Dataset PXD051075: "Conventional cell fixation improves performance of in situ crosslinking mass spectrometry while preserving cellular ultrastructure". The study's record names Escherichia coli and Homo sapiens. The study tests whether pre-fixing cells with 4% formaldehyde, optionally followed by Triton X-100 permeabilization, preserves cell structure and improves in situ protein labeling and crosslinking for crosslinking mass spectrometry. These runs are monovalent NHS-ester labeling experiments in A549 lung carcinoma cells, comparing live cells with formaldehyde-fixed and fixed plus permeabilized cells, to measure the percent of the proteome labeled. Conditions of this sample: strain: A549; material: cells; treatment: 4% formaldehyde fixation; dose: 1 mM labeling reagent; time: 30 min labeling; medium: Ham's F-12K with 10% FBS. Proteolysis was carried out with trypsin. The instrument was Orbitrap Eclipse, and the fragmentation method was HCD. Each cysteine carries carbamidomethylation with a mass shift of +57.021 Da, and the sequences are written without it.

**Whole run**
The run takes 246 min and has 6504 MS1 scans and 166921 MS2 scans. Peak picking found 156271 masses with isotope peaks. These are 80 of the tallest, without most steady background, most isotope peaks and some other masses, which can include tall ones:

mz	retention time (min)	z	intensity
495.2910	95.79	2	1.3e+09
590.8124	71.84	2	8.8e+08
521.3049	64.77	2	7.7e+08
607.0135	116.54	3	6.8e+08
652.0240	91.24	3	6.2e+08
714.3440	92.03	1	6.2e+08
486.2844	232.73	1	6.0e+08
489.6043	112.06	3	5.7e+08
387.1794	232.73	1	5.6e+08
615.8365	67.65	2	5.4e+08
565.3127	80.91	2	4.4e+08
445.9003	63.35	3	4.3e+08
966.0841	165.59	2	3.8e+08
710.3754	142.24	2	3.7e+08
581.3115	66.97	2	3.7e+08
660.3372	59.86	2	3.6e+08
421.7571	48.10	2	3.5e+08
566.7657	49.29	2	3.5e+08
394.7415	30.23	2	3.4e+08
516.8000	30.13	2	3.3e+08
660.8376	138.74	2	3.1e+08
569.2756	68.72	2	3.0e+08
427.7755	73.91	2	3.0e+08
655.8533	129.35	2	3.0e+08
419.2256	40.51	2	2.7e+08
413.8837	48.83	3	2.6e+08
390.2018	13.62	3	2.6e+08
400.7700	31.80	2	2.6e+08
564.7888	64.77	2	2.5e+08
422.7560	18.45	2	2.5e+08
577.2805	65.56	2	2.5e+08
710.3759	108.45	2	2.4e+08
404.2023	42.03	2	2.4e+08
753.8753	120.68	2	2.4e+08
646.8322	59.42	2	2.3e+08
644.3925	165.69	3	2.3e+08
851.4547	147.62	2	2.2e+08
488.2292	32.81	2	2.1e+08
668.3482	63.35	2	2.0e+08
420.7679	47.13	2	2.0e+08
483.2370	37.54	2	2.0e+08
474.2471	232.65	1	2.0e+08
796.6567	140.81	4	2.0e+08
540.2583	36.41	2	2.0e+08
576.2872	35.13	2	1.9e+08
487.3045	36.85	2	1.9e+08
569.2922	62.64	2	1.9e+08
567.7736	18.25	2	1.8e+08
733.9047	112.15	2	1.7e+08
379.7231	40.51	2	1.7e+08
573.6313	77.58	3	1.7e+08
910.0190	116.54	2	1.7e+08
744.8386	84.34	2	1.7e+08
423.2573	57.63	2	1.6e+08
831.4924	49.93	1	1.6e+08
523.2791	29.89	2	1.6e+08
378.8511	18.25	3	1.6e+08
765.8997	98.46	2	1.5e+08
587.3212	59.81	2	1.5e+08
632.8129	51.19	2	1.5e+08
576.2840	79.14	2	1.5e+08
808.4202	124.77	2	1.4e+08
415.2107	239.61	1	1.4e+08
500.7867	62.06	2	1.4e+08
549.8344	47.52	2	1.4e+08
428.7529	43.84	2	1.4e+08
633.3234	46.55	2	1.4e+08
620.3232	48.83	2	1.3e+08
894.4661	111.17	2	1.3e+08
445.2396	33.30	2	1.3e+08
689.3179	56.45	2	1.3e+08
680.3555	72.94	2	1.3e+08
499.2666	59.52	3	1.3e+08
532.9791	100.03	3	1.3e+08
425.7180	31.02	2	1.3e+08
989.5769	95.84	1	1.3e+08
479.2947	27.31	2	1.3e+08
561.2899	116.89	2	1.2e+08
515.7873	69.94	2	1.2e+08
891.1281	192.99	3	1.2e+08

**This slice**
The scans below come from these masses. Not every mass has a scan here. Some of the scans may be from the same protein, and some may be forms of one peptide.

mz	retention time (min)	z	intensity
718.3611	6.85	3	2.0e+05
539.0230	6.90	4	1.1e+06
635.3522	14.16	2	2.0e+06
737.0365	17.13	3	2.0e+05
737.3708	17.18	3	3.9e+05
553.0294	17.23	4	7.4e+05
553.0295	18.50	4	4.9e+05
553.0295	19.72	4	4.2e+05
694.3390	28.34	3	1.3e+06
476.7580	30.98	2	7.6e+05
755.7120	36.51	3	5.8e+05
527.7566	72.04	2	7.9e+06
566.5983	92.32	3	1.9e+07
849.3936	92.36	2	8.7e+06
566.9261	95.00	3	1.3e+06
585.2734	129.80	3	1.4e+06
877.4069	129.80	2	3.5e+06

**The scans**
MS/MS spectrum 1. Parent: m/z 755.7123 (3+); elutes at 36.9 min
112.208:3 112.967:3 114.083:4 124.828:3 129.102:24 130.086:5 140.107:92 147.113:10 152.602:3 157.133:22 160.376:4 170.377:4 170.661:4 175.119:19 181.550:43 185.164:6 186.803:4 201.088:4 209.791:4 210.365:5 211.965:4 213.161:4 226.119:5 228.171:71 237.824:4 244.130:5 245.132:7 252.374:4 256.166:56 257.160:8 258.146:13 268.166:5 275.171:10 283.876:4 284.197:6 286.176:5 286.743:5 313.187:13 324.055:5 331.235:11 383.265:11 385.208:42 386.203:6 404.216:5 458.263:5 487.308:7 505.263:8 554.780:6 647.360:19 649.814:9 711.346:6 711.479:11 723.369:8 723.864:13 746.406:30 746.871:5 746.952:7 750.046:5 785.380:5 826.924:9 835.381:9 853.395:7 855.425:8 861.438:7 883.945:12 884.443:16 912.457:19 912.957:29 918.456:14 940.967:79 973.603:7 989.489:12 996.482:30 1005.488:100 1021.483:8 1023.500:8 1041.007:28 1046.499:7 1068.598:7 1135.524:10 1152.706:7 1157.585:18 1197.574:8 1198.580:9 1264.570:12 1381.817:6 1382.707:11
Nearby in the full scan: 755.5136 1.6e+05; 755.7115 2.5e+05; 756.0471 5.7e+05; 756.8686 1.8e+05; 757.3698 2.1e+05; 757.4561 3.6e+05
Possible identities: {"K[+56.0262]AEGGGGGGRPGAPAAGDGK[+56.0262]TEQK": 0.90}
From: Heterogeneous nuclear ribonucleoprotein U (HNRNPU, Q00839)
Annotation:
- 129.102: y1-H2O
- 130.086: y1-NH3
- 147.113: y1
- 157.133: a1
- 201.088: int. AE
- 226.119: int. PGA
- 228.171: a2
- 244.130: y4-H2O++
- 256.166: b2
- 257.160: y2-H2O
- 258.146: y2-NH3
- 268.166: int. K[+56.0262]T-H2O
- 275.171: y2
- 286.176: int. K[+56.0262]T
- 385.208: b3
- 386.203: y3-H2O
- 404.216: y3
- 505.263: y4
- 554.780: b13++
- 746.406: y6
- 750.046: p-NH3+++
- 826.924: y17++
- 855.425: y18++
- 861.438: y7
- 883.945: y19++
- 884.443: y19++ isotope
- 912.457: y20++
- 912.957: y20++ isotope
- 918.456: y8
- 940.967: y21++
- 989.489: y9
- 996.482: y22-H2O++
- 1005.488: y22++
- 1041.007: y23++
- 1157.585: y11
- 1382.707: y14

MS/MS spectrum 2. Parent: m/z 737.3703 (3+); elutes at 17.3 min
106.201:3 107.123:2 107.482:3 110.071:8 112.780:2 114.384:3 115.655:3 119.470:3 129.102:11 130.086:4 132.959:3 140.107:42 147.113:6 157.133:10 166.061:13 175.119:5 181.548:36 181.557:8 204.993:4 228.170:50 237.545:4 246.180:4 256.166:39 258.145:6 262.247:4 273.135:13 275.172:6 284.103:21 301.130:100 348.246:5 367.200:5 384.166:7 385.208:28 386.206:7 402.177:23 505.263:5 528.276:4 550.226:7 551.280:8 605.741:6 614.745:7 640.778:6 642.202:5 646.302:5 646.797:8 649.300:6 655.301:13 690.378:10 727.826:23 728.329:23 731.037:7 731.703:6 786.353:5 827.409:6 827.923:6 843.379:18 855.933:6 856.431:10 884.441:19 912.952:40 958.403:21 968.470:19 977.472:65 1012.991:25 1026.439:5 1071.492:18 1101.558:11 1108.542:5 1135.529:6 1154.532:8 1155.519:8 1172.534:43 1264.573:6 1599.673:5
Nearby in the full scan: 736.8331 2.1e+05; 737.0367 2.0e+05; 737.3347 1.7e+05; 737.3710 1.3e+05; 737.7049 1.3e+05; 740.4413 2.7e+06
Possible identities: {"K[+56.0262]AEGGGGGGRPGAPAAGDGKTEQK picked at isotope +1": 0.40, "another sequence or form": 0.60}
From: Heterogeneous nuclear ribonucleoprotein U (HNRNPU, Q00839), if the peptide is right
Annotation:
- 129.102: y1-H2O
- 130.086: y1-NH3
- 147.113: y1
- 157.133: a1
- 228.170: a2
- 256.166: b2
- 258.145: y2-NH3
- 275.172: y2
- 367.200: b3-H2O
- 385.208: b3
- 386.206: y3-H2O
- 505.263: y4
- 551.280: y11++
- 690.378: y6
- 731.037: p-H2O+++
- 855.933: y19++
- 856.431: y19++ isotope
- 884.441: y20++
- 912.952: y21++
- 968.470: y22-H2O++
- 977.472: y22++
- 1012.991: y23++
- 1101.558: y11
- 1108.542: b13

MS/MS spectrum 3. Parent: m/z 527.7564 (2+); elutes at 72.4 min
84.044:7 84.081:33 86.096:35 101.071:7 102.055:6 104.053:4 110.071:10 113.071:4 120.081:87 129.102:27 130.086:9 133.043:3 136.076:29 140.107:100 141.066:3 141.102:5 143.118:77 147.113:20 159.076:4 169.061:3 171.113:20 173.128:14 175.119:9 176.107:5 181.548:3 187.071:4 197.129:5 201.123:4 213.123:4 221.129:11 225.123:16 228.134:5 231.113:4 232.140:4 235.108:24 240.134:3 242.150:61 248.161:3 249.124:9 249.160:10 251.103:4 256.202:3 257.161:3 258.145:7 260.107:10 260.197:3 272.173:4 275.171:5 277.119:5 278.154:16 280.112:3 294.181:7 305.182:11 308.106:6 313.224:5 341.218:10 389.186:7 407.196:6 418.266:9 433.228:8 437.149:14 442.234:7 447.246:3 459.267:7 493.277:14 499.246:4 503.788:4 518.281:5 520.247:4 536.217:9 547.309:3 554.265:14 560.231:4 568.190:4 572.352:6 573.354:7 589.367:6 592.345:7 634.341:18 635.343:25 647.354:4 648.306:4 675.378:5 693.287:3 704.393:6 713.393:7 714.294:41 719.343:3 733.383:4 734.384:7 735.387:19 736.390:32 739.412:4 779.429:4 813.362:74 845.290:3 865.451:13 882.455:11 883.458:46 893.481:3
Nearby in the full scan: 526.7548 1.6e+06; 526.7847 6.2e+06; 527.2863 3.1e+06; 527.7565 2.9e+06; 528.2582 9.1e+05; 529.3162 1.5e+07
Possible identities: {"GK[+56.0262]VCFEMK": 0.90}
From: Heterogeneous nuclear ribonucleoprotein U (HNRNPU, Q00839)
Annotation:
- 84.044: imm. E-H2O
- 84.081: imm. K-NH3
- 102.055: imm. E
- 104.053: imm. M
- 120.081: imm. F
- 129.102: y1-H2O
- 130.086: y1-NH3
- 133.043: imm. C(cam)
- 147.113: y1
- 225.123: b2-NH3
- 242.150: b2
- 278.154: y2
- 313.224: a3
- 341.218: b3
- 389.186: b6++
- 407.196: y3
- 437.149: int. CFE
- 499.246: y7++
- 536.217: int. VCFE
- 554.265: y4
- 568.190: int. CFEM
- 714.294: y5
- 813.362: y6

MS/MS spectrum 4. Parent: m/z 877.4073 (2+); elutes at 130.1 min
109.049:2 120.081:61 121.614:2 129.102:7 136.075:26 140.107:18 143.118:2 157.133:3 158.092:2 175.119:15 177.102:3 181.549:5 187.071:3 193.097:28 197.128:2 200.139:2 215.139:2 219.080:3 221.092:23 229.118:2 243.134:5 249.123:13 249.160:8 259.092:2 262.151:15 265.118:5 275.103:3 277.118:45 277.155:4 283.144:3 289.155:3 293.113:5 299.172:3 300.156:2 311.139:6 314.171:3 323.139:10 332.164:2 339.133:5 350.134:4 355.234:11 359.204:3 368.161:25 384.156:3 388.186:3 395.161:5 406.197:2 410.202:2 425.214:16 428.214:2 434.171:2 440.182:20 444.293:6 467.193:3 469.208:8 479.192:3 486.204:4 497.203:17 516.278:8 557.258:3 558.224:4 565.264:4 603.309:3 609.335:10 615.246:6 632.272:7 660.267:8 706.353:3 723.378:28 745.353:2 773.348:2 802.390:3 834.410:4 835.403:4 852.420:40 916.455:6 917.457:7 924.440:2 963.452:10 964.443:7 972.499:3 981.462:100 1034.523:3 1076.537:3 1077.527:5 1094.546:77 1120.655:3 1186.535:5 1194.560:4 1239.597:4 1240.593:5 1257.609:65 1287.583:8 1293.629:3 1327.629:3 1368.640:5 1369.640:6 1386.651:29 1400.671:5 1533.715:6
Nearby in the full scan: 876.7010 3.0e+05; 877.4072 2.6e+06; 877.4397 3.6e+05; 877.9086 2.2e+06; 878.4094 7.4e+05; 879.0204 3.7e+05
Possible identities: {"GYFEYIEENK[+56.0262]YSR": 0.90}
From: Heterogeneous nuclear ribonucleoprotein U (HNRNPU, Q00839)
Annotation:
- 120.081: imm. F
- 136.075: imm. Y
- 158.092: y1-NH3
- 175.119: y1
- 193.097: a2
- 215.139: int. IE-CO
- 221.092: b2
- 243.134: int. IE
- 249.123: int. FE-CO
- 249.160: int. YI-CO
- 259.092: int. EE
- 262.151: y2
- 265.118: int. EY-CO
- 275.103: int. EY-H2O
- 277.118: int. FE
- 277.155: int. YI
- 283.144: int. YF-CO
- 293.113: int. EY
- 299.172: int. NK[+56.0262]
- 311.139: int. YF
- 368.161: b3
- 388.186: int. EYI-H2O
- 406.197: int. EYI
- 410.202: int. ENK[+56.0262]-H2O
- 425.214: y3
- 428.214: int. ENK[+56.0262]
- 440.182: int. YFE
- 469.208: a4
- 479.192: b4-H2O
- 497.203: b4
- 557.258: int. EENK[+56.0262]
- 609.335: y4
- 632.272: a5
- 660.267: b5
- 706.353: y5-NH3
- 723.378: y5
- 745.353: a6
- 773.348: b6
- 834.410: y6-H2O
- 852.420: y6
- 963.452: y7-H2O
- 964.443: y7-NH3
- 981.462: y7
- 1076.537: y8-H2O
- 1077.527: y8-NH3
- 1094.546: y8
- 1239.597: y9-H2O
- 1240.593: y9-NH3
- 1257.609: y9
- 1368.640: y10-H2O
- 1369.640: y10-H2O isotope
- 1386.651: y10
- 1533.715: y11

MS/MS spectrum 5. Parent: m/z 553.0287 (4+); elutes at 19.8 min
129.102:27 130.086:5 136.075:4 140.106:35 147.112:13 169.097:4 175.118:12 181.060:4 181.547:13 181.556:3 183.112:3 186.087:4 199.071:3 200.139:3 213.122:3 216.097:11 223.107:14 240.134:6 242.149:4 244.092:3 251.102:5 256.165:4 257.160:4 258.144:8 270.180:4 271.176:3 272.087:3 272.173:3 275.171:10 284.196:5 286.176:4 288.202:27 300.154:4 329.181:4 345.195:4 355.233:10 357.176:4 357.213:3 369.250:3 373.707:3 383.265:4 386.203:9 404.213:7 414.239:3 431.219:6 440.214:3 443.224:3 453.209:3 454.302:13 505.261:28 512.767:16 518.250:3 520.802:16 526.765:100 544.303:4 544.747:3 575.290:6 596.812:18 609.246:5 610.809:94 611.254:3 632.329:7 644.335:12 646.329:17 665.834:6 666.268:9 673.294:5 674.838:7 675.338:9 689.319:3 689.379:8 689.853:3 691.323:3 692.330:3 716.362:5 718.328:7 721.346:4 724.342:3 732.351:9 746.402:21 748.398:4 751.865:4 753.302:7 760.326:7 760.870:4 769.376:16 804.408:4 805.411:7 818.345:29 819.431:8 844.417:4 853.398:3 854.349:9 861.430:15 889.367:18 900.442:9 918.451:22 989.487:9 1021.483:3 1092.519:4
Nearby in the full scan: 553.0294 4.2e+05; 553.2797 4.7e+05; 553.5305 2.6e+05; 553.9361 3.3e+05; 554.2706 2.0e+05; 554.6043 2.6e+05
Relative to scan 1, this peptide measures about 56.03 Da lighter. Recurring here: scan 1's y1, y2, y3, y4, y6, y7, y8 and y9. Moved by the same mass, divided by the ion's charge: that scan's b2 to 200.139, b3 to 329.181, b13++ to 526.765.
Possible identities: {"KAEGGGGGGRPGAPAAGDGK[+56.0262]TEQK": 0.90}
From: Heterogeneous nuclear ribonucleoprotein U (HNRNPU, Q00839)
Annotation:
- 129.102: y1-H2O
- 130.086: y1-NH3
- 147.112: y1
- 169.097: int. AP
- 183.112: b2-NH3
- 200.139: b2
- 240.134: int. APA
- 242.149: int. GK[+56.0262]
- 244.092: int. EGG
- 257.160: y2-H2O
- 258.144: y2-NH3
- 275.171: y2
- 286.176: int. K[+56.0262]T
- 329.181: b3
- 345.195: y5++
- 357.176: int. DGK[+56.0262]
- 373.707: y6++
- 386.203: b4
- 404.213: y3
- 431.219: y7++
- 443.224: b5
- 505.261: y4
- 518.250: b13-NH3++
- 526.765: b13++
- 575.290: b14++
- 610.809: b15++
- 646.329: b16++
- 665.834: b17-H2O++
- 674.838: b17++
- 675.338: b17++ isotope
- 689.379: y5
- 732.351: b18++
- 746.402: y6
- 760.870: b19++
- 861.430: y7
- 900.442: y8-H2O
- 918.451: y8
- 989.487: y9

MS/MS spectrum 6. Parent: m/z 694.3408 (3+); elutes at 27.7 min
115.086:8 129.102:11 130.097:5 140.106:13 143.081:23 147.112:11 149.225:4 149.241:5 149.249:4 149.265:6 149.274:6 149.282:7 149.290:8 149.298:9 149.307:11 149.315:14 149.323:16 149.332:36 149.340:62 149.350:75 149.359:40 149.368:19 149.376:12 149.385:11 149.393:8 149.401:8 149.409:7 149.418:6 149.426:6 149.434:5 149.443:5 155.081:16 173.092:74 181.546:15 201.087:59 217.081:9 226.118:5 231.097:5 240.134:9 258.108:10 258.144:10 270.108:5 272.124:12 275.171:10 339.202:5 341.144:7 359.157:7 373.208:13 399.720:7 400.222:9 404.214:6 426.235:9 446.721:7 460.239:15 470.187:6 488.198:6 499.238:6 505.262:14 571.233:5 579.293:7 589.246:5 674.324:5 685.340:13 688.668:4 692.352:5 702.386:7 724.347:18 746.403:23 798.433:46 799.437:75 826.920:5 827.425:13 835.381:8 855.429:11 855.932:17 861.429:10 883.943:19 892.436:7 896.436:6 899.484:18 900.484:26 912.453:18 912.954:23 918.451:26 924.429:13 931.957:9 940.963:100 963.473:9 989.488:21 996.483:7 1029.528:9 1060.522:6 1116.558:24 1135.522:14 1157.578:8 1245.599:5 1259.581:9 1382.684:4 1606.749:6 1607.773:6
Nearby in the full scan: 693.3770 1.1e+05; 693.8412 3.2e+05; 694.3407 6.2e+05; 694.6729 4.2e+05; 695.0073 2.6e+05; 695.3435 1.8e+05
Relative to scan 5, the neutral mass is about 128.09 Da lighter. The peaks in common include that scan's y1, y2, y3, y4, y6, y7, y8 and y9.
Possible identities: {"AEGGGGGGRPGAPAAGDGK[+56.0262]TEQK": 0.80, "another sequence or form": 0.20}
From: Heterogeneous nuclear ribonucleoprotein U (HNRNPU, Q00839), if the peptide is right
Annotation:
- 129.102: y1-H2O
- 147.112: y1
- 173.092: a2
- 201.087: b2
- 226.118: int. PGA
- 240.134: int. APA
- 258.108: b3
- 258.144: y2-NH3
- 275.171: y2
- 341.144: int. TEQ-H2O
- 359.157: int. TEQ
- 404.214: y3
- 505.262: y4
- 579.293: y11++
- 688.668: p-NH3+++
- 746.403: y6
- 826.920: y17++
- 835.381: b11-H2O
- 855.429: y18++
- 855.932: y18++ isotope
- 861.429: y7
- 883.943: y19++
- 896.436: a12
- 912.453: y20++
- 912.954: y20++ isotope
- 918.451: y8
- 924.429: b12
- 931.957: y21-H2O++
- 940.963: y21++
- 989.488: y9
- 996.483: y22-H2O++
- 1060.522: y10
- 1157.578: y11
- 1382.684: y14

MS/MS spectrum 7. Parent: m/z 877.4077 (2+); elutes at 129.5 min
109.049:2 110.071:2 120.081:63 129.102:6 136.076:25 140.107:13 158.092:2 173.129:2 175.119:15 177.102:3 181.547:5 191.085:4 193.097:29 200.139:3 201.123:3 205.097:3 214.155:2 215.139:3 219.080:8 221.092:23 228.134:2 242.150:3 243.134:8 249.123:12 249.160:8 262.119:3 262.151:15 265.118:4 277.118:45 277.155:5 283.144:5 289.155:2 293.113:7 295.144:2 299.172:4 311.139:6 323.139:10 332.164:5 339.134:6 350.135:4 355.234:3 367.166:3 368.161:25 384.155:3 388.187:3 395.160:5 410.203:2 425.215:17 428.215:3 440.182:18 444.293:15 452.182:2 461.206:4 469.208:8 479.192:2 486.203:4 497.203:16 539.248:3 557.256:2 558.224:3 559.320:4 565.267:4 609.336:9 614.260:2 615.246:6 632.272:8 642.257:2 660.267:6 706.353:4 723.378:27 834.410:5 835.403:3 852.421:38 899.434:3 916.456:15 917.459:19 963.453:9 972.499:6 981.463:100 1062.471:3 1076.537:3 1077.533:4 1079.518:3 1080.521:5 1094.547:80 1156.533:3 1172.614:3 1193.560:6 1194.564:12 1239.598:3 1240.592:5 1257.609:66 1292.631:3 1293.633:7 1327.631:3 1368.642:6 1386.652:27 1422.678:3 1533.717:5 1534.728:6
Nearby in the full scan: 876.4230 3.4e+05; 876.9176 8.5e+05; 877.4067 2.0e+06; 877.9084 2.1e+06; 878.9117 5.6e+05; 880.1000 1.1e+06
Same precursor as scan 4. The peaks in common include scan 4's y4, y5, y6, y7, y8, y9, y10 and y11.
Possible identities: {"GYFEYIEENK[+56.0262]YSR": 0.90}
From: Heterogeneous nuclear ribonucleoprotein U (HNRNPU, Q00839)
Annotation:
- 120.081: imm. F
- 136.076: imm. Y
- 158.092: y1-NH3
- 175.119: y1
- 193.097: a2
- 215.139: int. IE-CO
- 221.092: b2
- 243.134: int. IE
- 249.123: int. FE-CO
- 249.160: int. YI-CO
- 262.151: y2
- 265.118: int. EY-CO
- 277.118: int. FE
- 277.155: int. YI
- 283.144: int. YF-CO
- 293.113: int. EY
- 299.172: int. NK[+56.0262]
- 311.139: int. YF
- 368.161: b3
- 410.203: int. ENK[+56.0262]-H2O
- 425.215: y3
- 428.215: int. ENK[+56.0262]
- 440.182: int. YFE
- 469.208: a4
- 479.192: b4-H2O
- 497.203: b4
- 557.256: int. EENK[+56.0262]
- 609.336: y4
- 632.272: a5
- 642.257: b5-H2O
- 660.267: b5
- 706.353: y5-NH3
- 723.378: y5
- 834.410: y6-H2O
- 852.421: y6
- 963.453: y7-H2O
- 981.463: y7
- 1076.537: y8-H2O
- 1077.533: y8-H2O isotope
- 1094.547: y8
- 1239.598: y9-H2O
- 1240.592: y9-NH3
- 1257.609: y9
- 1368.642: y10-H2O
- 1386.652: y10
- 1533.717: y11
- 1534.728: y11 isotope

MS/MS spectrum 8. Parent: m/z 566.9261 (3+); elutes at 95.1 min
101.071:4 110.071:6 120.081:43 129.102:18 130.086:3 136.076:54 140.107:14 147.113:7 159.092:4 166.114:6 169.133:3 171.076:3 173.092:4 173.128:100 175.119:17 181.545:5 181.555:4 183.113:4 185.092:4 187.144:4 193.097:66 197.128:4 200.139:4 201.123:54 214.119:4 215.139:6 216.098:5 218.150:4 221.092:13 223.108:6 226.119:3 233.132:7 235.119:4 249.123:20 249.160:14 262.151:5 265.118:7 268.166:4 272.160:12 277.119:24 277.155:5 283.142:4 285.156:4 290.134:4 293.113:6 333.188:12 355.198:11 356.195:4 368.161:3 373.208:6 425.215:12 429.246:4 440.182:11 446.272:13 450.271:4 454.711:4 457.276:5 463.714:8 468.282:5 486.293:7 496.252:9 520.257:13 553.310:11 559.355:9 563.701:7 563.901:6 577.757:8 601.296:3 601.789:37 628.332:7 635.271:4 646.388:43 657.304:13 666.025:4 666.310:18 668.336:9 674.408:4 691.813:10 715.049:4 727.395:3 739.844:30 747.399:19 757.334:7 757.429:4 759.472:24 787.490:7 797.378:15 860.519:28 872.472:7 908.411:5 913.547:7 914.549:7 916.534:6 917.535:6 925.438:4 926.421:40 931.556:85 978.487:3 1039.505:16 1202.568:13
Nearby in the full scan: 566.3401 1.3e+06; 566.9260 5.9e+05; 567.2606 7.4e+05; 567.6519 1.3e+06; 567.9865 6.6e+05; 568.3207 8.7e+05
Relative to scan 4, this peptide measures about 55.04 Da lighter. The peaks in common include that scan's b2, b3, y1, y2 and y3. Shifted by that mass: that scan's y5 to 668.336, y6 to 797.378, y7 to 926.421, y8 to 1039.505, y9 to 1202.568.
Possible identities: {"GYFEYIEEN[+0.9840]KYSR": 0.99}
From: Heterogeneous nuclear ribonucleoprotein U (HNRNPU, Q00839)
Annotation:
- 120.081: imm. F
- 136.076: imm. Y
- 175.119: y1
- 193.097: a2
- 221.092: b2
- 262.151: y2
- 277.155: y4++
- 368.161: b3
- 425.215: y3
- 440.182: int. YFE
- 454.711: y7-H2O++
- 463.714: y7++
- 520.257: y8++
- 553.310: y4
- 601.789: y9++
- 657.304: y10-H2O++
- 666.310: y10++
- 668.336: y5
- 739.844: y11++
- 797.378: y6
- 908.411: y7-H2O
- 926.421: y7
- 1039.505: y8
- 1202.568: y9

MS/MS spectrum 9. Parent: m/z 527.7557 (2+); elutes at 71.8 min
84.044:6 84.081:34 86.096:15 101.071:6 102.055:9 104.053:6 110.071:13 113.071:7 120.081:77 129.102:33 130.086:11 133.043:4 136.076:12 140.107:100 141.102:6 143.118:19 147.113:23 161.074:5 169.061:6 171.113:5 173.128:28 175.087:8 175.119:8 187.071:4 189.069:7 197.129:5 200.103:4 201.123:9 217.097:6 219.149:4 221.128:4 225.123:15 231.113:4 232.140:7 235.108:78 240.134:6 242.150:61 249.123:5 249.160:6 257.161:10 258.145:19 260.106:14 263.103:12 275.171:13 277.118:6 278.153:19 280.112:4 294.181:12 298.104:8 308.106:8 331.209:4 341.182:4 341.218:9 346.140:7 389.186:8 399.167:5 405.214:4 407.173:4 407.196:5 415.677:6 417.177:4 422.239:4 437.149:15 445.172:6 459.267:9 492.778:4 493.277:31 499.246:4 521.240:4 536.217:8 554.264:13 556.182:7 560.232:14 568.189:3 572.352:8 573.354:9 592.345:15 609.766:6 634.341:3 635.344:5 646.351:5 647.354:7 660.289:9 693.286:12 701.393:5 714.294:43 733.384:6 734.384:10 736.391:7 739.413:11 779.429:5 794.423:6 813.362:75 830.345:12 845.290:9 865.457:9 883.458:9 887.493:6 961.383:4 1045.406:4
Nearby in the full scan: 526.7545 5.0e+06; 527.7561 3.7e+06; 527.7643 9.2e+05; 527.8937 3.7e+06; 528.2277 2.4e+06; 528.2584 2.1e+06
The same precursor as scan 3. Recurring here: that scan's b6++, y1, y2, y3, y4, y5, y6 and y7++.
Possible identities: {"GK[+56.0262]VCFEMK": 0.90}
From: Heterogeneous nuclear ribonucleoprotein U (HNRNPU, Q00839)
Annotation:
- 84.044: imm. E-H2O
- 84.081: imm. K-NH3
- 102.055: imm. E
- 104.053: imm. M
- 120.081: imm. F
- 129.102: y1-H2O
- 130.086: y1-NH3
- 133.043: imm. C(cam)
- 147.113: y1
- 225.123: b2-NH3
- 242.150: b2
- 278.153: y2
- 341.218: b3
- 389.186: b6++
- 407.173: int. VCF
- 407.196: y3
- 437.149: int. CFE
- 499.246: y7++
- 536.217: int. VCFE
- 554.264: y4
- 568.189: int. CFEM
- 714.294: y5
- 813.362: y6

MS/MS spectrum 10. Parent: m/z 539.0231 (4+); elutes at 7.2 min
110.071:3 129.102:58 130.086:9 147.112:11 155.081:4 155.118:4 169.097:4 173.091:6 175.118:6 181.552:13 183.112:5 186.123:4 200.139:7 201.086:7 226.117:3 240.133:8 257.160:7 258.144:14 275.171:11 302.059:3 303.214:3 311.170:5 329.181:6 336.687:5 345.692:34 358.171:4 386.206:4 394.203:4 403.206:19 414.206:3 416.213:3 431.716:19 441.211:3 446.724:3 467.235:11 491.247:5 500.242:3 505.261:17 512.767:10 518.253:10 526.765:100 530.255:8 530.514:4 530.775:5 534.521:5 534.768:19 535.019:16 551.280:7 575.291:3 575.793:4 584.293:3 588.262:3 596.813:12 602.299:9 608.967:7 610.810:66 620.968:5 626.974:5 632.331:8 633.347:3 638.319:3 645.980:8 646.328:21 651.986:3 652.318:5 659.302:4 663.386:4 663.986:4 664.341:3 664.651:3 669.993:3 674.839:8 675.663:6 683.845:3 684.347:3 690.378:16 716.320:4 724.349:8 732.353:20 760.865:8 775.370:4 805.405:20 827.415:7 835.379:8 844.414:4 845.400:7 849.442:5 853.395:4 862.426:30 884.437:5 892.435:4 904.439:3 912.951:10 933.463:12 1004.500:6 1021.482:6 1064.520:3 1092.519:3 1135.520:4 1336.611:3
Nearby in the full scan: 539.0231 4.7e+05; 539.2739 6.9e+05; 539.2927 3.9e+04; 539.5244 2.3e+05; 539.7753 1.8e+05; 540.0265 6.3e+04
Against scan 5, the neutral mass is about 56.02 Da lighter. Recurring here: scan 5's b15++, b16++, b17++, b18++, b19++, y1, y2 and y4. Shifted by that mass, divided by the ion's charge: that scan's y6 to 690.378, y6++ to 345.692, y7 to 805.405, y7++ to 403.206, y8 to 862.426.
Possible identities: {"KAEGGGGGGRPGAPAAGDGKTEQK": 0.99}
From: Heterogeneous nuclear ribonucleoprotein U (HNRNPU, Q00839)
Annotation:
- 129.102: y1-H2O
- 130.086: y1-NH3
- 147.112: y1
- 155.081: int. PG
- 169.097: int. AP
- 173.091: int. AE-CO
- 183.112: b2-NH3
- 186.123: int. GK
- 200.139: b2
- 201.086: int. AE
- 226.117: int. PGA
- 240.133: int. APA
- 257.160: y2-H2O
- 258.144: y2-NH3
- 275.171: y2
- 311.170: b3-H2O
- 329.181: b3
- 336.687: y6-H2O++
- 345.692: y6++
- 358.171: int. GDGK
- 386.206: b4
- 394.203: y7-H2O++
- 403.206: y7++
- 414.206: b10++
- 416.213: int. GKTE
- 431.716: y8++
- 467.235: y9++
- 491.247: b12++
- 500.242: b6
- 505.261: y4
- 518.253: b13-NH3++
- 526.765: b13++
- 534.521: p-H2O++++
- 534.768: p-NH3++++
- 535.019: p-NH3++++ isotope
- 551.280: y11++
- 575.291: b14++
- 575.793: b14++ isotope
- 602.299: b15-NH3++
- 608.967: y21+++
- 610.810: b15++
- 626.974: b22+++
- 646.328: b16++
- 651.986: y22+++
- 652.318: y22+++ isotope
- 674.839: b17++
- 675.663: y23+++
- 690.378: y6
- 732.353: b18++
- 760.865: b19++
- 805.405: y7
- 827.415: b10
- 844.414: y8-H2O
- 845.400: y8-NH3
- 862.426: y8
- 884.437: y20++
- 904.439: y21-NH3++
- 912.951: y21++
- 933.463: y9
- 1004.500: y10

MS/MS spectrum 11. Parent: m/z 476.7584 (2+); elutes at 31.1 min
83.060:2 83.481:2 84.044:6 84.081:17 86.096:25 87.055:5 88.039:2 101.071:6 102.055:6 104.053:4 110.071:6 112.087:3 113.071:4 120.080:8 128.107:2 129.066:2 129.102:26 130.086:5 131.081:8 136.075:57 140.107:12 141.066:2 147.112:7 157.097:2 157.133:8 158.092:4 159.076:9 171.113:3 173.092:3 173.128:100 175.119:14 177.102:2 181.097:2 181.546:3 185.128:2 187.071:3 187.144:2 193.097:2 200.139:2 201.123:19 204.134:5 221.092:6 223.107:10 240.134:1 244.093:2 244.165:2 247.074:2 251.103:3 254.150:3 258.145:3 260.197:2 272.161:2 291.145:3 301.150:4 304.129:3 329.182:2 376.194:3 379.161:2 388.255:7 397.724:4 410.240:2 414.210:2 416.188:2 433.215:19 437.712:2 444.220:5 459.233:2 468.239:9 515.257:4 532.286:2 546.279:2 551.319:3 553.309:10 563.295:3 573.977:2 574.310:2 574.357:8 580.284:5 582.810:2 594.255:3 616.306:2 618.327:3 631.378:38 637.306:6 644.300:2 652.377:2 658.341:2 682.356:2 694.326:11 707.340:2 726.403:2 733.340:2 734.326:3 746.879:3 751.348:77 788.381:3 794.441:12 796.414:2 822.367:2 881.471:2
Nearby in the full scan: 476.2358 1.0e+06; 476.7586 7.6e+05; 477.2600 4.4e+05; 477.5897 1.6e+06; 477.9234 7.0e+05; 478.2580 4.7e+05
Possible identities: {"ASYGVSK[+56.0262]GK": 0.90}
From: Heterogeneous nuclear ribonucleoprotein U (HNRNPU, Q00839)
Annotation:
- 84.081: imm. K-NH3
- 129.102: y1-H2O
- 130.086: y1-NH3
- 131.081: a2
- 136.075: imm. Y
- 141.066: b2-H2O
- 147.112: y1
- 159.076: b2
- 204.134: y2
- 304.129: b3-H2O
- 329.182: int. SK[+56.0262]G
- 379.161: b4
- 388.255: y3
- 397.724: y7++
- 574.357: y5
- 631.378: y6
- 794.441: y7
- 881.471: y8

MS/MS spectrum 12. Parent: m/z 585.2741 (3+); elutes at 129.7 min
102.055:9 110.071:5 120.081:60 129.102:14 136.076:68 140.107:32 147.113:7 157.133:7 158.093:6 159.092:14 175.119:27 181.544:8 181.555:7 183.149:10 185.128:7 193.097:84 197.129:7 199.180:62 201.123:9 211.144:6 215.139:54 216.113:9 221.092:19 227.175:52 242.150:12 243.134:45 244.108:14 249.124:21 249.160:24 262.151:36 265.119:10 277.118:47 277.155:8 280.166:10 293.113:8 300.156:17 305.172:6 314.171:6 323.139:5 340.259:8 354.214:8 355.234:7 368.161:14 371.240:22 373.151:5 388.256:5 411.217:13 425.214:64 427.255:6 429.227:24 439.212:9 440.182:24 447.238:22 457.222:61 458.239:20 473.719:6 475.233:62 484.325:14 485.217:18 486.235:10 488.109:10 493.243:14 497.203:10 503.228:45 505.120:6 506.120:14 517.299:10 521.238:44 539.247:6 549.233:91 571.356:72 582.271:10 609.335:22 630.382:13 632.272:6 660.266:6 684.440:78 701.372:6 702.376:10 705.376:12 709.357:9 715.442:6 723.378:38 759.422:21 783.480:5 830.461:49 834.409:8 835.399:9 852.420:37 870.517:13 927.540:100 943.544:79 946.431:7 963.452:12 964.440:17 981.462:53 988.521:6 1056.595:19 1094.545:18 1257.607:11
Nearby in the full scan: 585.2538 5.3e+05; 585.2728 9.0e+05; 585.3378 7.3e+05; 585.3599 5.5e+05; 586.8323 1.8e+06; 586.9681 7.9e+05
Same neutral mass as scan 7, at another charge and at about the same time. The peaks in common include that scan's y2, y3, y4, y5, y6, y7, y8 and y9.
Possible identities: {"GYFEYIEENK[+56.0262]YSR": 0.90}
From: Heterogeneous nuclear ribonucleoprotein U (HNRNPU, Q00839)
Annotation:
- 102.055: imm. E
- 120.081: imm. F
- 136.076: imm. Y
- 158.093: y1-NH3
- 175.119: y1
- 193.097: a2
- 221.092: b2
- 262.151: y2
- 305.172: y4++
- 368.161: b3
- 425.214: y3
- 440.182: int. YFE
- 497.203: b4
- 609.335: y4
- 632.272: a5
- 660.266: b5
- 723.378: y5
- 834.409: y6-H2O
- 835.399: y6-NH3
- 852.420: y6
- 963.452: y7-H2O
- 964.440: y7-NH3
- 981.462: y7
- 1094.545: y8
- 1257.607: y9

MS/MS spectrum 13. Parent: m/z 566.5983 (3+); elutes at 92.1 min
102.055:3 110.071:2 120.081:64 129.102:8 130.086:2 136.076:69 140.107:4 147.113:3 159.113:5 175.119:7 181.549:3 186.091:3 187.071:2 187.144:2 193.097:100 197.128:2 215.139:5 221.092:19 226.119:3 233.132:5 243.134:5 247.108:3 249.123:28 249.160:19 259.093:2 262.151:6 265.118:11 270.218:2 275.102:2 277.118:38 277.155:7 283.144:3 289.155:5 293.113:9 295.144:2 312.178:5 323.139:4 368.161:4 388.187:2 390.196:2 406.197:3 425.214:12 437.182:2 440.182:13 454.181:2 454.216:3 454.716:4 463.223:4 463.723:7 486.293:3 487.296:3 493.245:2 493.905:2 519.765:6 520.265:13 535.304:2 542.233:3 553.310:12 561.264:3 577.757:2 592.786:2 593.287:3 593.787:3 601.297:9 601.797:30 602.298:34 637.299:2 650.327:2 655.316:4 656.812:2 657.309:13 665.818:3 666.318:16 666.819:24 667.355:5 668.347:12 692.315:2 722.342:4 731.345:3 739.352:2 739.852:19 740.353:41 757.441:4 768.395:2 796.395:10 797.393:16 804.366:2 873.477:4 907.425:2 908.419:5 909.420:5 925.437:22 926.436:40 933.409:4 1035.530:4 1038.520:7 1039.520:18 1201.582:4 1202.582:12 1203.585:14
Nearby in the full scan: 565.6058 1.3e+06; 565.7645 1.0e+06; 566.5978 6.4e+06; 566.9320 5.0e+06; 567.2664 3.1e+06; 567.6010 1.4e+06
Against scan 8, the neutral mass is about 0.98 Da lighter. The peaks in common include scan 8's b2, b3, y1, y2, y3, y4 and y4++. Shifted by that mass, divided by the ion's charge: that scan's y5 to 667.355, y6 to 796.395, y7 to 925.437, y7++ to 463.223, y8 to 1038.520.
Possible identities: {"GYFEYIEENKYSR": 0.99}
From: Heterogeneous nuclear ribonucleoprotein U (HNRNPU, Q00839)
Annotation:
- 102.055: imm. E
- 120.081: imm. F
- 136.076: imm. Y
- 175.119: y1
- 193.097: a2
- 215.139: int. IE-CO
- 221.092: b2
- 243.134: int. IE
- 249.123: int. FE-CO
- 259.093: int. EE
- 262.151: y2
- 265.118: int. EY-CO
- 275.102: int. EY-H2O
- 277.118: int. FE
- 277.155: y4++
- 293.113: int. EY
- 368.161: b3
- 388.187: int. EYI-H2O
- 406.197: int. EYI
- 425.214: y3
- 440.182: int. YFE
- 454.216: y7-H2O++
- 463.223: y7++
- 519.765: y8++
- 535.304: y4-H2O
- 553.310: y4
- 592.786: y9-NH3++
- 593.287: y9-NH3++ isotope
- 593.787: y9-NH3++ 2nd isotope
- 601.297: y9++
- 650.327: y5-NH3
- 656.812: y10-H2O++
- 657.309: y10-NH3++
- 665.818: y10++
- 667.355: y5
- 739.352: y11++
- 796.395: y6
- 907.425: y7-H2O
- 908.419: y7-NH3
- 909.420: y7-NH3 isotope
- 925.437: y7
- 1038.520: y8
- 1201.582: y9

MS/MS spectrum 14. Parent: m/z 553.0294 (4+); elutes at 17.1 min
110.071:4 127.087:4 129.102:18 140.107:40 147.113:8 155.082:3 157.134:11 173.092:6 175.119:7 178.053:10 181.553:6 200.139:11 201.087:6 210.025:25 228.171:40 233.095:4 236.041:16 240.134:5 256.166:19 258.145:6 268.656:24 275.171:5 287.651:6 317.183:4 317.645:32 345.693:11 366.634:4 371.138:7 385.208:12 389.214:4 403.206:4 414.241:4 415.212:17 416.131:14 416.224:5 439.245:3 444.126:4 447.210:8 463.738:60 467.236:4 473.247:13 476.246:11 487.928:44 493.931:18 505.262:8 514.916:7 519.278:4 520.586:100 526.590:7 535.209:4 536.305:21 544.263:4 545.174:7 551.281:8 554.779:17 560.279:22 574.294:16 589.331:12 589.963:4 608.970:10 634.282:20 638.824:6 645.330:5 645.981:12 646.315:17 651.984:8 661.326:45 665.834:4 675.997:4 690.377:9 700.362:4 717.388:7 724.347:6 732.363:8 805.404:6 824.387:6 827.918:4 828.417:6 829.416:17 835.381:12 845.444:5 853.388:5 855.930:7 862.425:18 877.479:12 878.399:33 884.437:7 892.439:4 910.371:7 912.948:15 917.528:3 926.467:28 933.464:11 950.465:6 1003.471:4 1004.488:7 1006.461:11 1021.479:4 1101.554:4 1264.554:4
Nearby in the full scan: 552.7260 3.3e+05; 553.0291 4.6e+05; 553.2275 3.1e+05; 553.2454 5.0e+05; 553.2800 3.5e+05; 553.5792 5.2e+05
The same precursor as scan 5, but 3 min earlier. A modification may sit on another residue here, which would move the fragments between the two sites. Shared peaks include scan 5's y1, y2 and y4.
Possible identities: {"K[+56.0262]AEGGGGGGRPGAPAAGDGKTEQK": 0.90}
From: Heterogeneous nuclear ribonucleoprotein U (HNRNPU, Q00839)
Annotation:
- 129.102: y1-H2O
- 147.113: y1
- 157.134: a1
- 228.171: a2
- 240.134: int. APA
- 256.166: b2
- 258.145: y2-NH3
- 275.171: y2
- 317.183: y5++
- 345.693: y6++
- 385.208: b3
- 403.206: y7++
- 467.236: y9++
- 505.262: y4
- 551.281: y11++
- 554.779: b13++
- 589.963: y20+++
- 608.970: y21+++
- 638.824: b15++
- 651.984: y22+++
- 665.834: b16-NH3++
- 690.377: y6
- 805.404: y7
- 855.930: y19++
- 862.425: y8
- 884.437: y20++
- 912.948: y21++
- 933.464: y9
- 1101.554: y11

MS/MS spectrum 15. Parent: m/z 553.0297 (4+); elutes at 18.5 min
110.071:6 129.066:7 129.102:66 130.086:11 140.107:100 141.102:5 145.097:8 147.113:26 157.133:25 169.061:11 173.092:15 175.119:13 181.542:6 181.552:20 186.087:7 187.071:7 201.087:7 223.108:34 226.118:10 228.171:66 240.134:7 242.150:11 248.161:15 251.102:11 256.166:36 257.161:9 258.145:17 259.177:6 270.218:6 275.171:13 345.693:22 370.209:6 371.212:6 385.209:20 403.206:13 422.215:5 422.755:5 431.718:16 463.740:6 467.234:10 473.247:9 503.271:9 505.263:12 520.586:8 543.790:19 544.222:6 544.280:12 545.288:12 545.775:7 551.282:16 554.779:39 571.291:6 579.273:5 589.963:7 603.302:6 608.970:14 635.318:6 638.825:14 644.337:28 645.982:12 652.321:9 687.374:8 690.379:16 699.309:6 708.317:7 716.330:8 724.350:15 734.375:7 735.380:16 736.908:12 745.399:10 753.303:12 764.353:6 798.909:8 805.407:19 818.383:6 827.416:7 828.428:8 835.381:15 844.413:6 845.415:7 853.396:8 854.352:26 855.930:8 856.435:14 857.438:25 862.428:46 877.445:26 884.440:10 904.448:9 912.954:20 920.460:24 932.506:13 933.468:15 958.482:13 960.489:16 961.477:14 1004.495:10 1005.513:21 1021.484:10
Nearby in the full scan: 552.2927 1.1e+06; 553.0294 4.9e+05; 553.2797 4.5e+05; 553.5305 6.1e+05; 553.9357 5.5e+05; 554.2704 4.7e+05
Same precursor as scan 14. The peaks in common include scan 14's y9, y9++, y11++, y19++, y20++, y20+++, y21++ and y21+++.
Possible identities: {"K[+56.0262]AEGGGGGGRPGAPAAGDGKTEQK": 0.90}
From: Heterogeneous nuclear ribonucleoprotein U (HNRNPU, Q00839)
Annotation:
- 129.102: y1-H2O
- 130.086: y1-NH3
- 147.113: y1
- 157.133: a1
- 226.118: int. PGA
- 228.171: a2
- 240.134: int. APA
- 256.166: b2
- 257.161: y2-H2O
- 258.145: y2-NH3
- 275.171: y2
- 345.693: y6++
- 385.209: b3
- 403.206: y7++
- 431.718: y8++
- 467.234: y9++
- 505.263: y4
- 545.775: b13-H2O++
- 551.282: y11++
- 554.779: b13++
- 589.963: y20+++
- 603.302: b14++
- 608.970: y21+++
- 638.825: b15++
- 690.379: y6
- 798.909: y17++
- 805.407: y7
- 827.416: y18++
- 844.413: y8-H2O
- 855.930: y19++
- 856.435: y19++ isotope
- 862.428: y8
- 884.440: y20++
- 912.954: y21++
- 933.468: y9
- 1004.495: y10

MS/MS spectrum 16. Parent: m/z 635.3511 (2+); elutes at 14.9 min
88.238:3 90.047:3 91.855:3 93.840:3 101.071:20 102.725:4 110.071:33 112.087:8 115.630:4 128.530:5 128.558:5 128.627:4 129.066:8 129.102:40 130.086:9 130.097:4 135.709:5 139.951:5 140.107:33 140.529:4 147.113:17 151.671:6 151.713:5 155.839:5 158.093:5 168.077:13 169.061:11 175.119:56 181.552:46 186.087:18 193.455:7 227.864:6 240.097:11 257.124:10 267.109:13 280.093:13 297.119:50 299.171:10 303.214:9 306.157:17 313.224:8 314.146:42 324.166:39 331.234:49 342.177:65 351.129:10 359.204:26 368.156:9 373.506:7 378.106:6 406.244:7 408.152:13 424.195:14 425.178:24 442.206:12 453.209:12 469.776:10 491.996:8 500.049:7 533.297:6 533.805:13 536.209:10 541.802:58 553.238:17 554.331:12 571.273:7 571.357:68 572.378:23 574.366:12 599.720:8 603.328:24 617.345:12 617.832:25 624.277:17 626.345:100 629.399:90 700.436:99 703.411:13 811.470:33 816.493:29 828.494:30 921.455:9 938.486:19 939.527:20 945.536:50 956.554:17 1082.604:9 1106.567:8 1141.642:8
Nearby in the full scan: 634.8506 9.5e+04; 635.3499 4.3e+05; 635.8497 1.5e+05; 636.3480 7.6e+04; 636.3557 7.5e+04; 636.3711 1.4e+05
Possible identities: {"QGQQQAGGK[+56.0262]K[+56.0262]K": 0.90}
From: Heterogeneous nuclear ribonucleoprotein U (HNRNPU, Q00839)
Annotation:
- 101.071: a1
- 129.066: int. AG
- 129.102: y1-H2O
- 130.086: y1-NH3
- 147.113: y1
- 158.093: a2
- 168.077: b2-H2O
- 169.061: b2-NH3
- 186.087: b2
- 257.124: int. QQ
- 297.119: b3-NH3
- 299.171: int. GGK[+56.0262]
- 313.224: y2-H2O
- 314.146: b3
- 331.234: y2
- 424.195: b4-H2O
- 425.178: b4-NH3
- 442.206: b4
- 553.238: b5-NH3
- 572.378: y4
- 624.277: b6-NH3
- 626.345: p-H2O++
- 629.399: y5
- 700.436: y6
- 811.470: y7-NH3
- 828.494: y7
- 921.455: b9-H2O
- 939.527: y8-NH3
- 956.554: y8
- 1106.567: b10-NH3
- 1141.642: y10

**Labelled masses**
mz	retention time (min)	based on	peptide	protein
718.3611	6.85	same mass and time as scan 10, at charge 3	KAEGGGGGGRPGAPAAGDGKTEQK	HNRNPU
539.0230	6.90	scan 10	KAEGGGGGGRPGAPAAGDGKTEQK	HNRNPU
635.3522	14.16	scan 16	QGQQQAGGK[+56.0262]K[+56.0262]K	HNRNPU
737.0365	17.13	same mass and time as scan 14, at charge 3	K[+56.0262]AEGGGGGGRPGAPAAGDGKTEQK	HNRNPU
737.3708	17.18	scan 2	K[+56.0262]AEGGGGGGRPGAPAAGDGKTEQK picked at isotope +1 (only a guess)	HNRNPU, if the peptide is right
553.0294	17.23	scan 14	K[+56.0262]AEGGGGGGRPGAPAAGDGKTEQK	HNRNPU
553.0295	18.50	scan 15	K[+56.0262]AEGGGGGGRPGAPAAGDGKTEQK	HNRNPU
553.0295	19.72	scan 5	KAEGGGGGGRPGAPAAGDGK[+56.0262]TEQK	HNRNPU
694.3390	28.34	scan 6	AEGGGGGGRPGAPAAGDGK[+56.0262]TEQK (uncertain)	HNRNPU, if the peptide is right
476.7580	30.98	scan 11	ASYGVSK[+56.0262]GK	HNRNPU
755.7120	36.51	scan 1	K[+56.0262]AEGGGGGGRPGAPAAGDGK[+56.0262]TEQK	HNRNPU
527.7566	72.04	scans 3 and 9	GK[+56.0262]VCFEMK	HNRNPU
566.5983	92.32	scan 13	GYFEYIEENKYSR	HNRNPU
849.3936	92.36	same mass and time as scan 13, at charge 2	GYFEYIEENKYSR	HNRNPU
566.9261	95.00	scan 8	GYFEYIEEN[+0.9840]KYSR	HNRNPU
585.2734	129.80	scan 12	GYFEYIEENK[+56.0262]YSR	HNRNPU
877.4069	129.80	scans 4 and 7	GYFEYIEENK[+56.0262]YSR	HNRNPU

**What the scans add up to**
- Scans 1, 3, 4, 5, 7, 8, 9, 10, 11, 12, 13, 14, 15 and 16: 5 peptides of Heterogeneous nuclear ribonucleoprotein U (HNRNPU, Q00839). These scans cover residues 205-238, 256-268 and 325-339 of its 825 residues. Scans 2 and 6 may belong here too.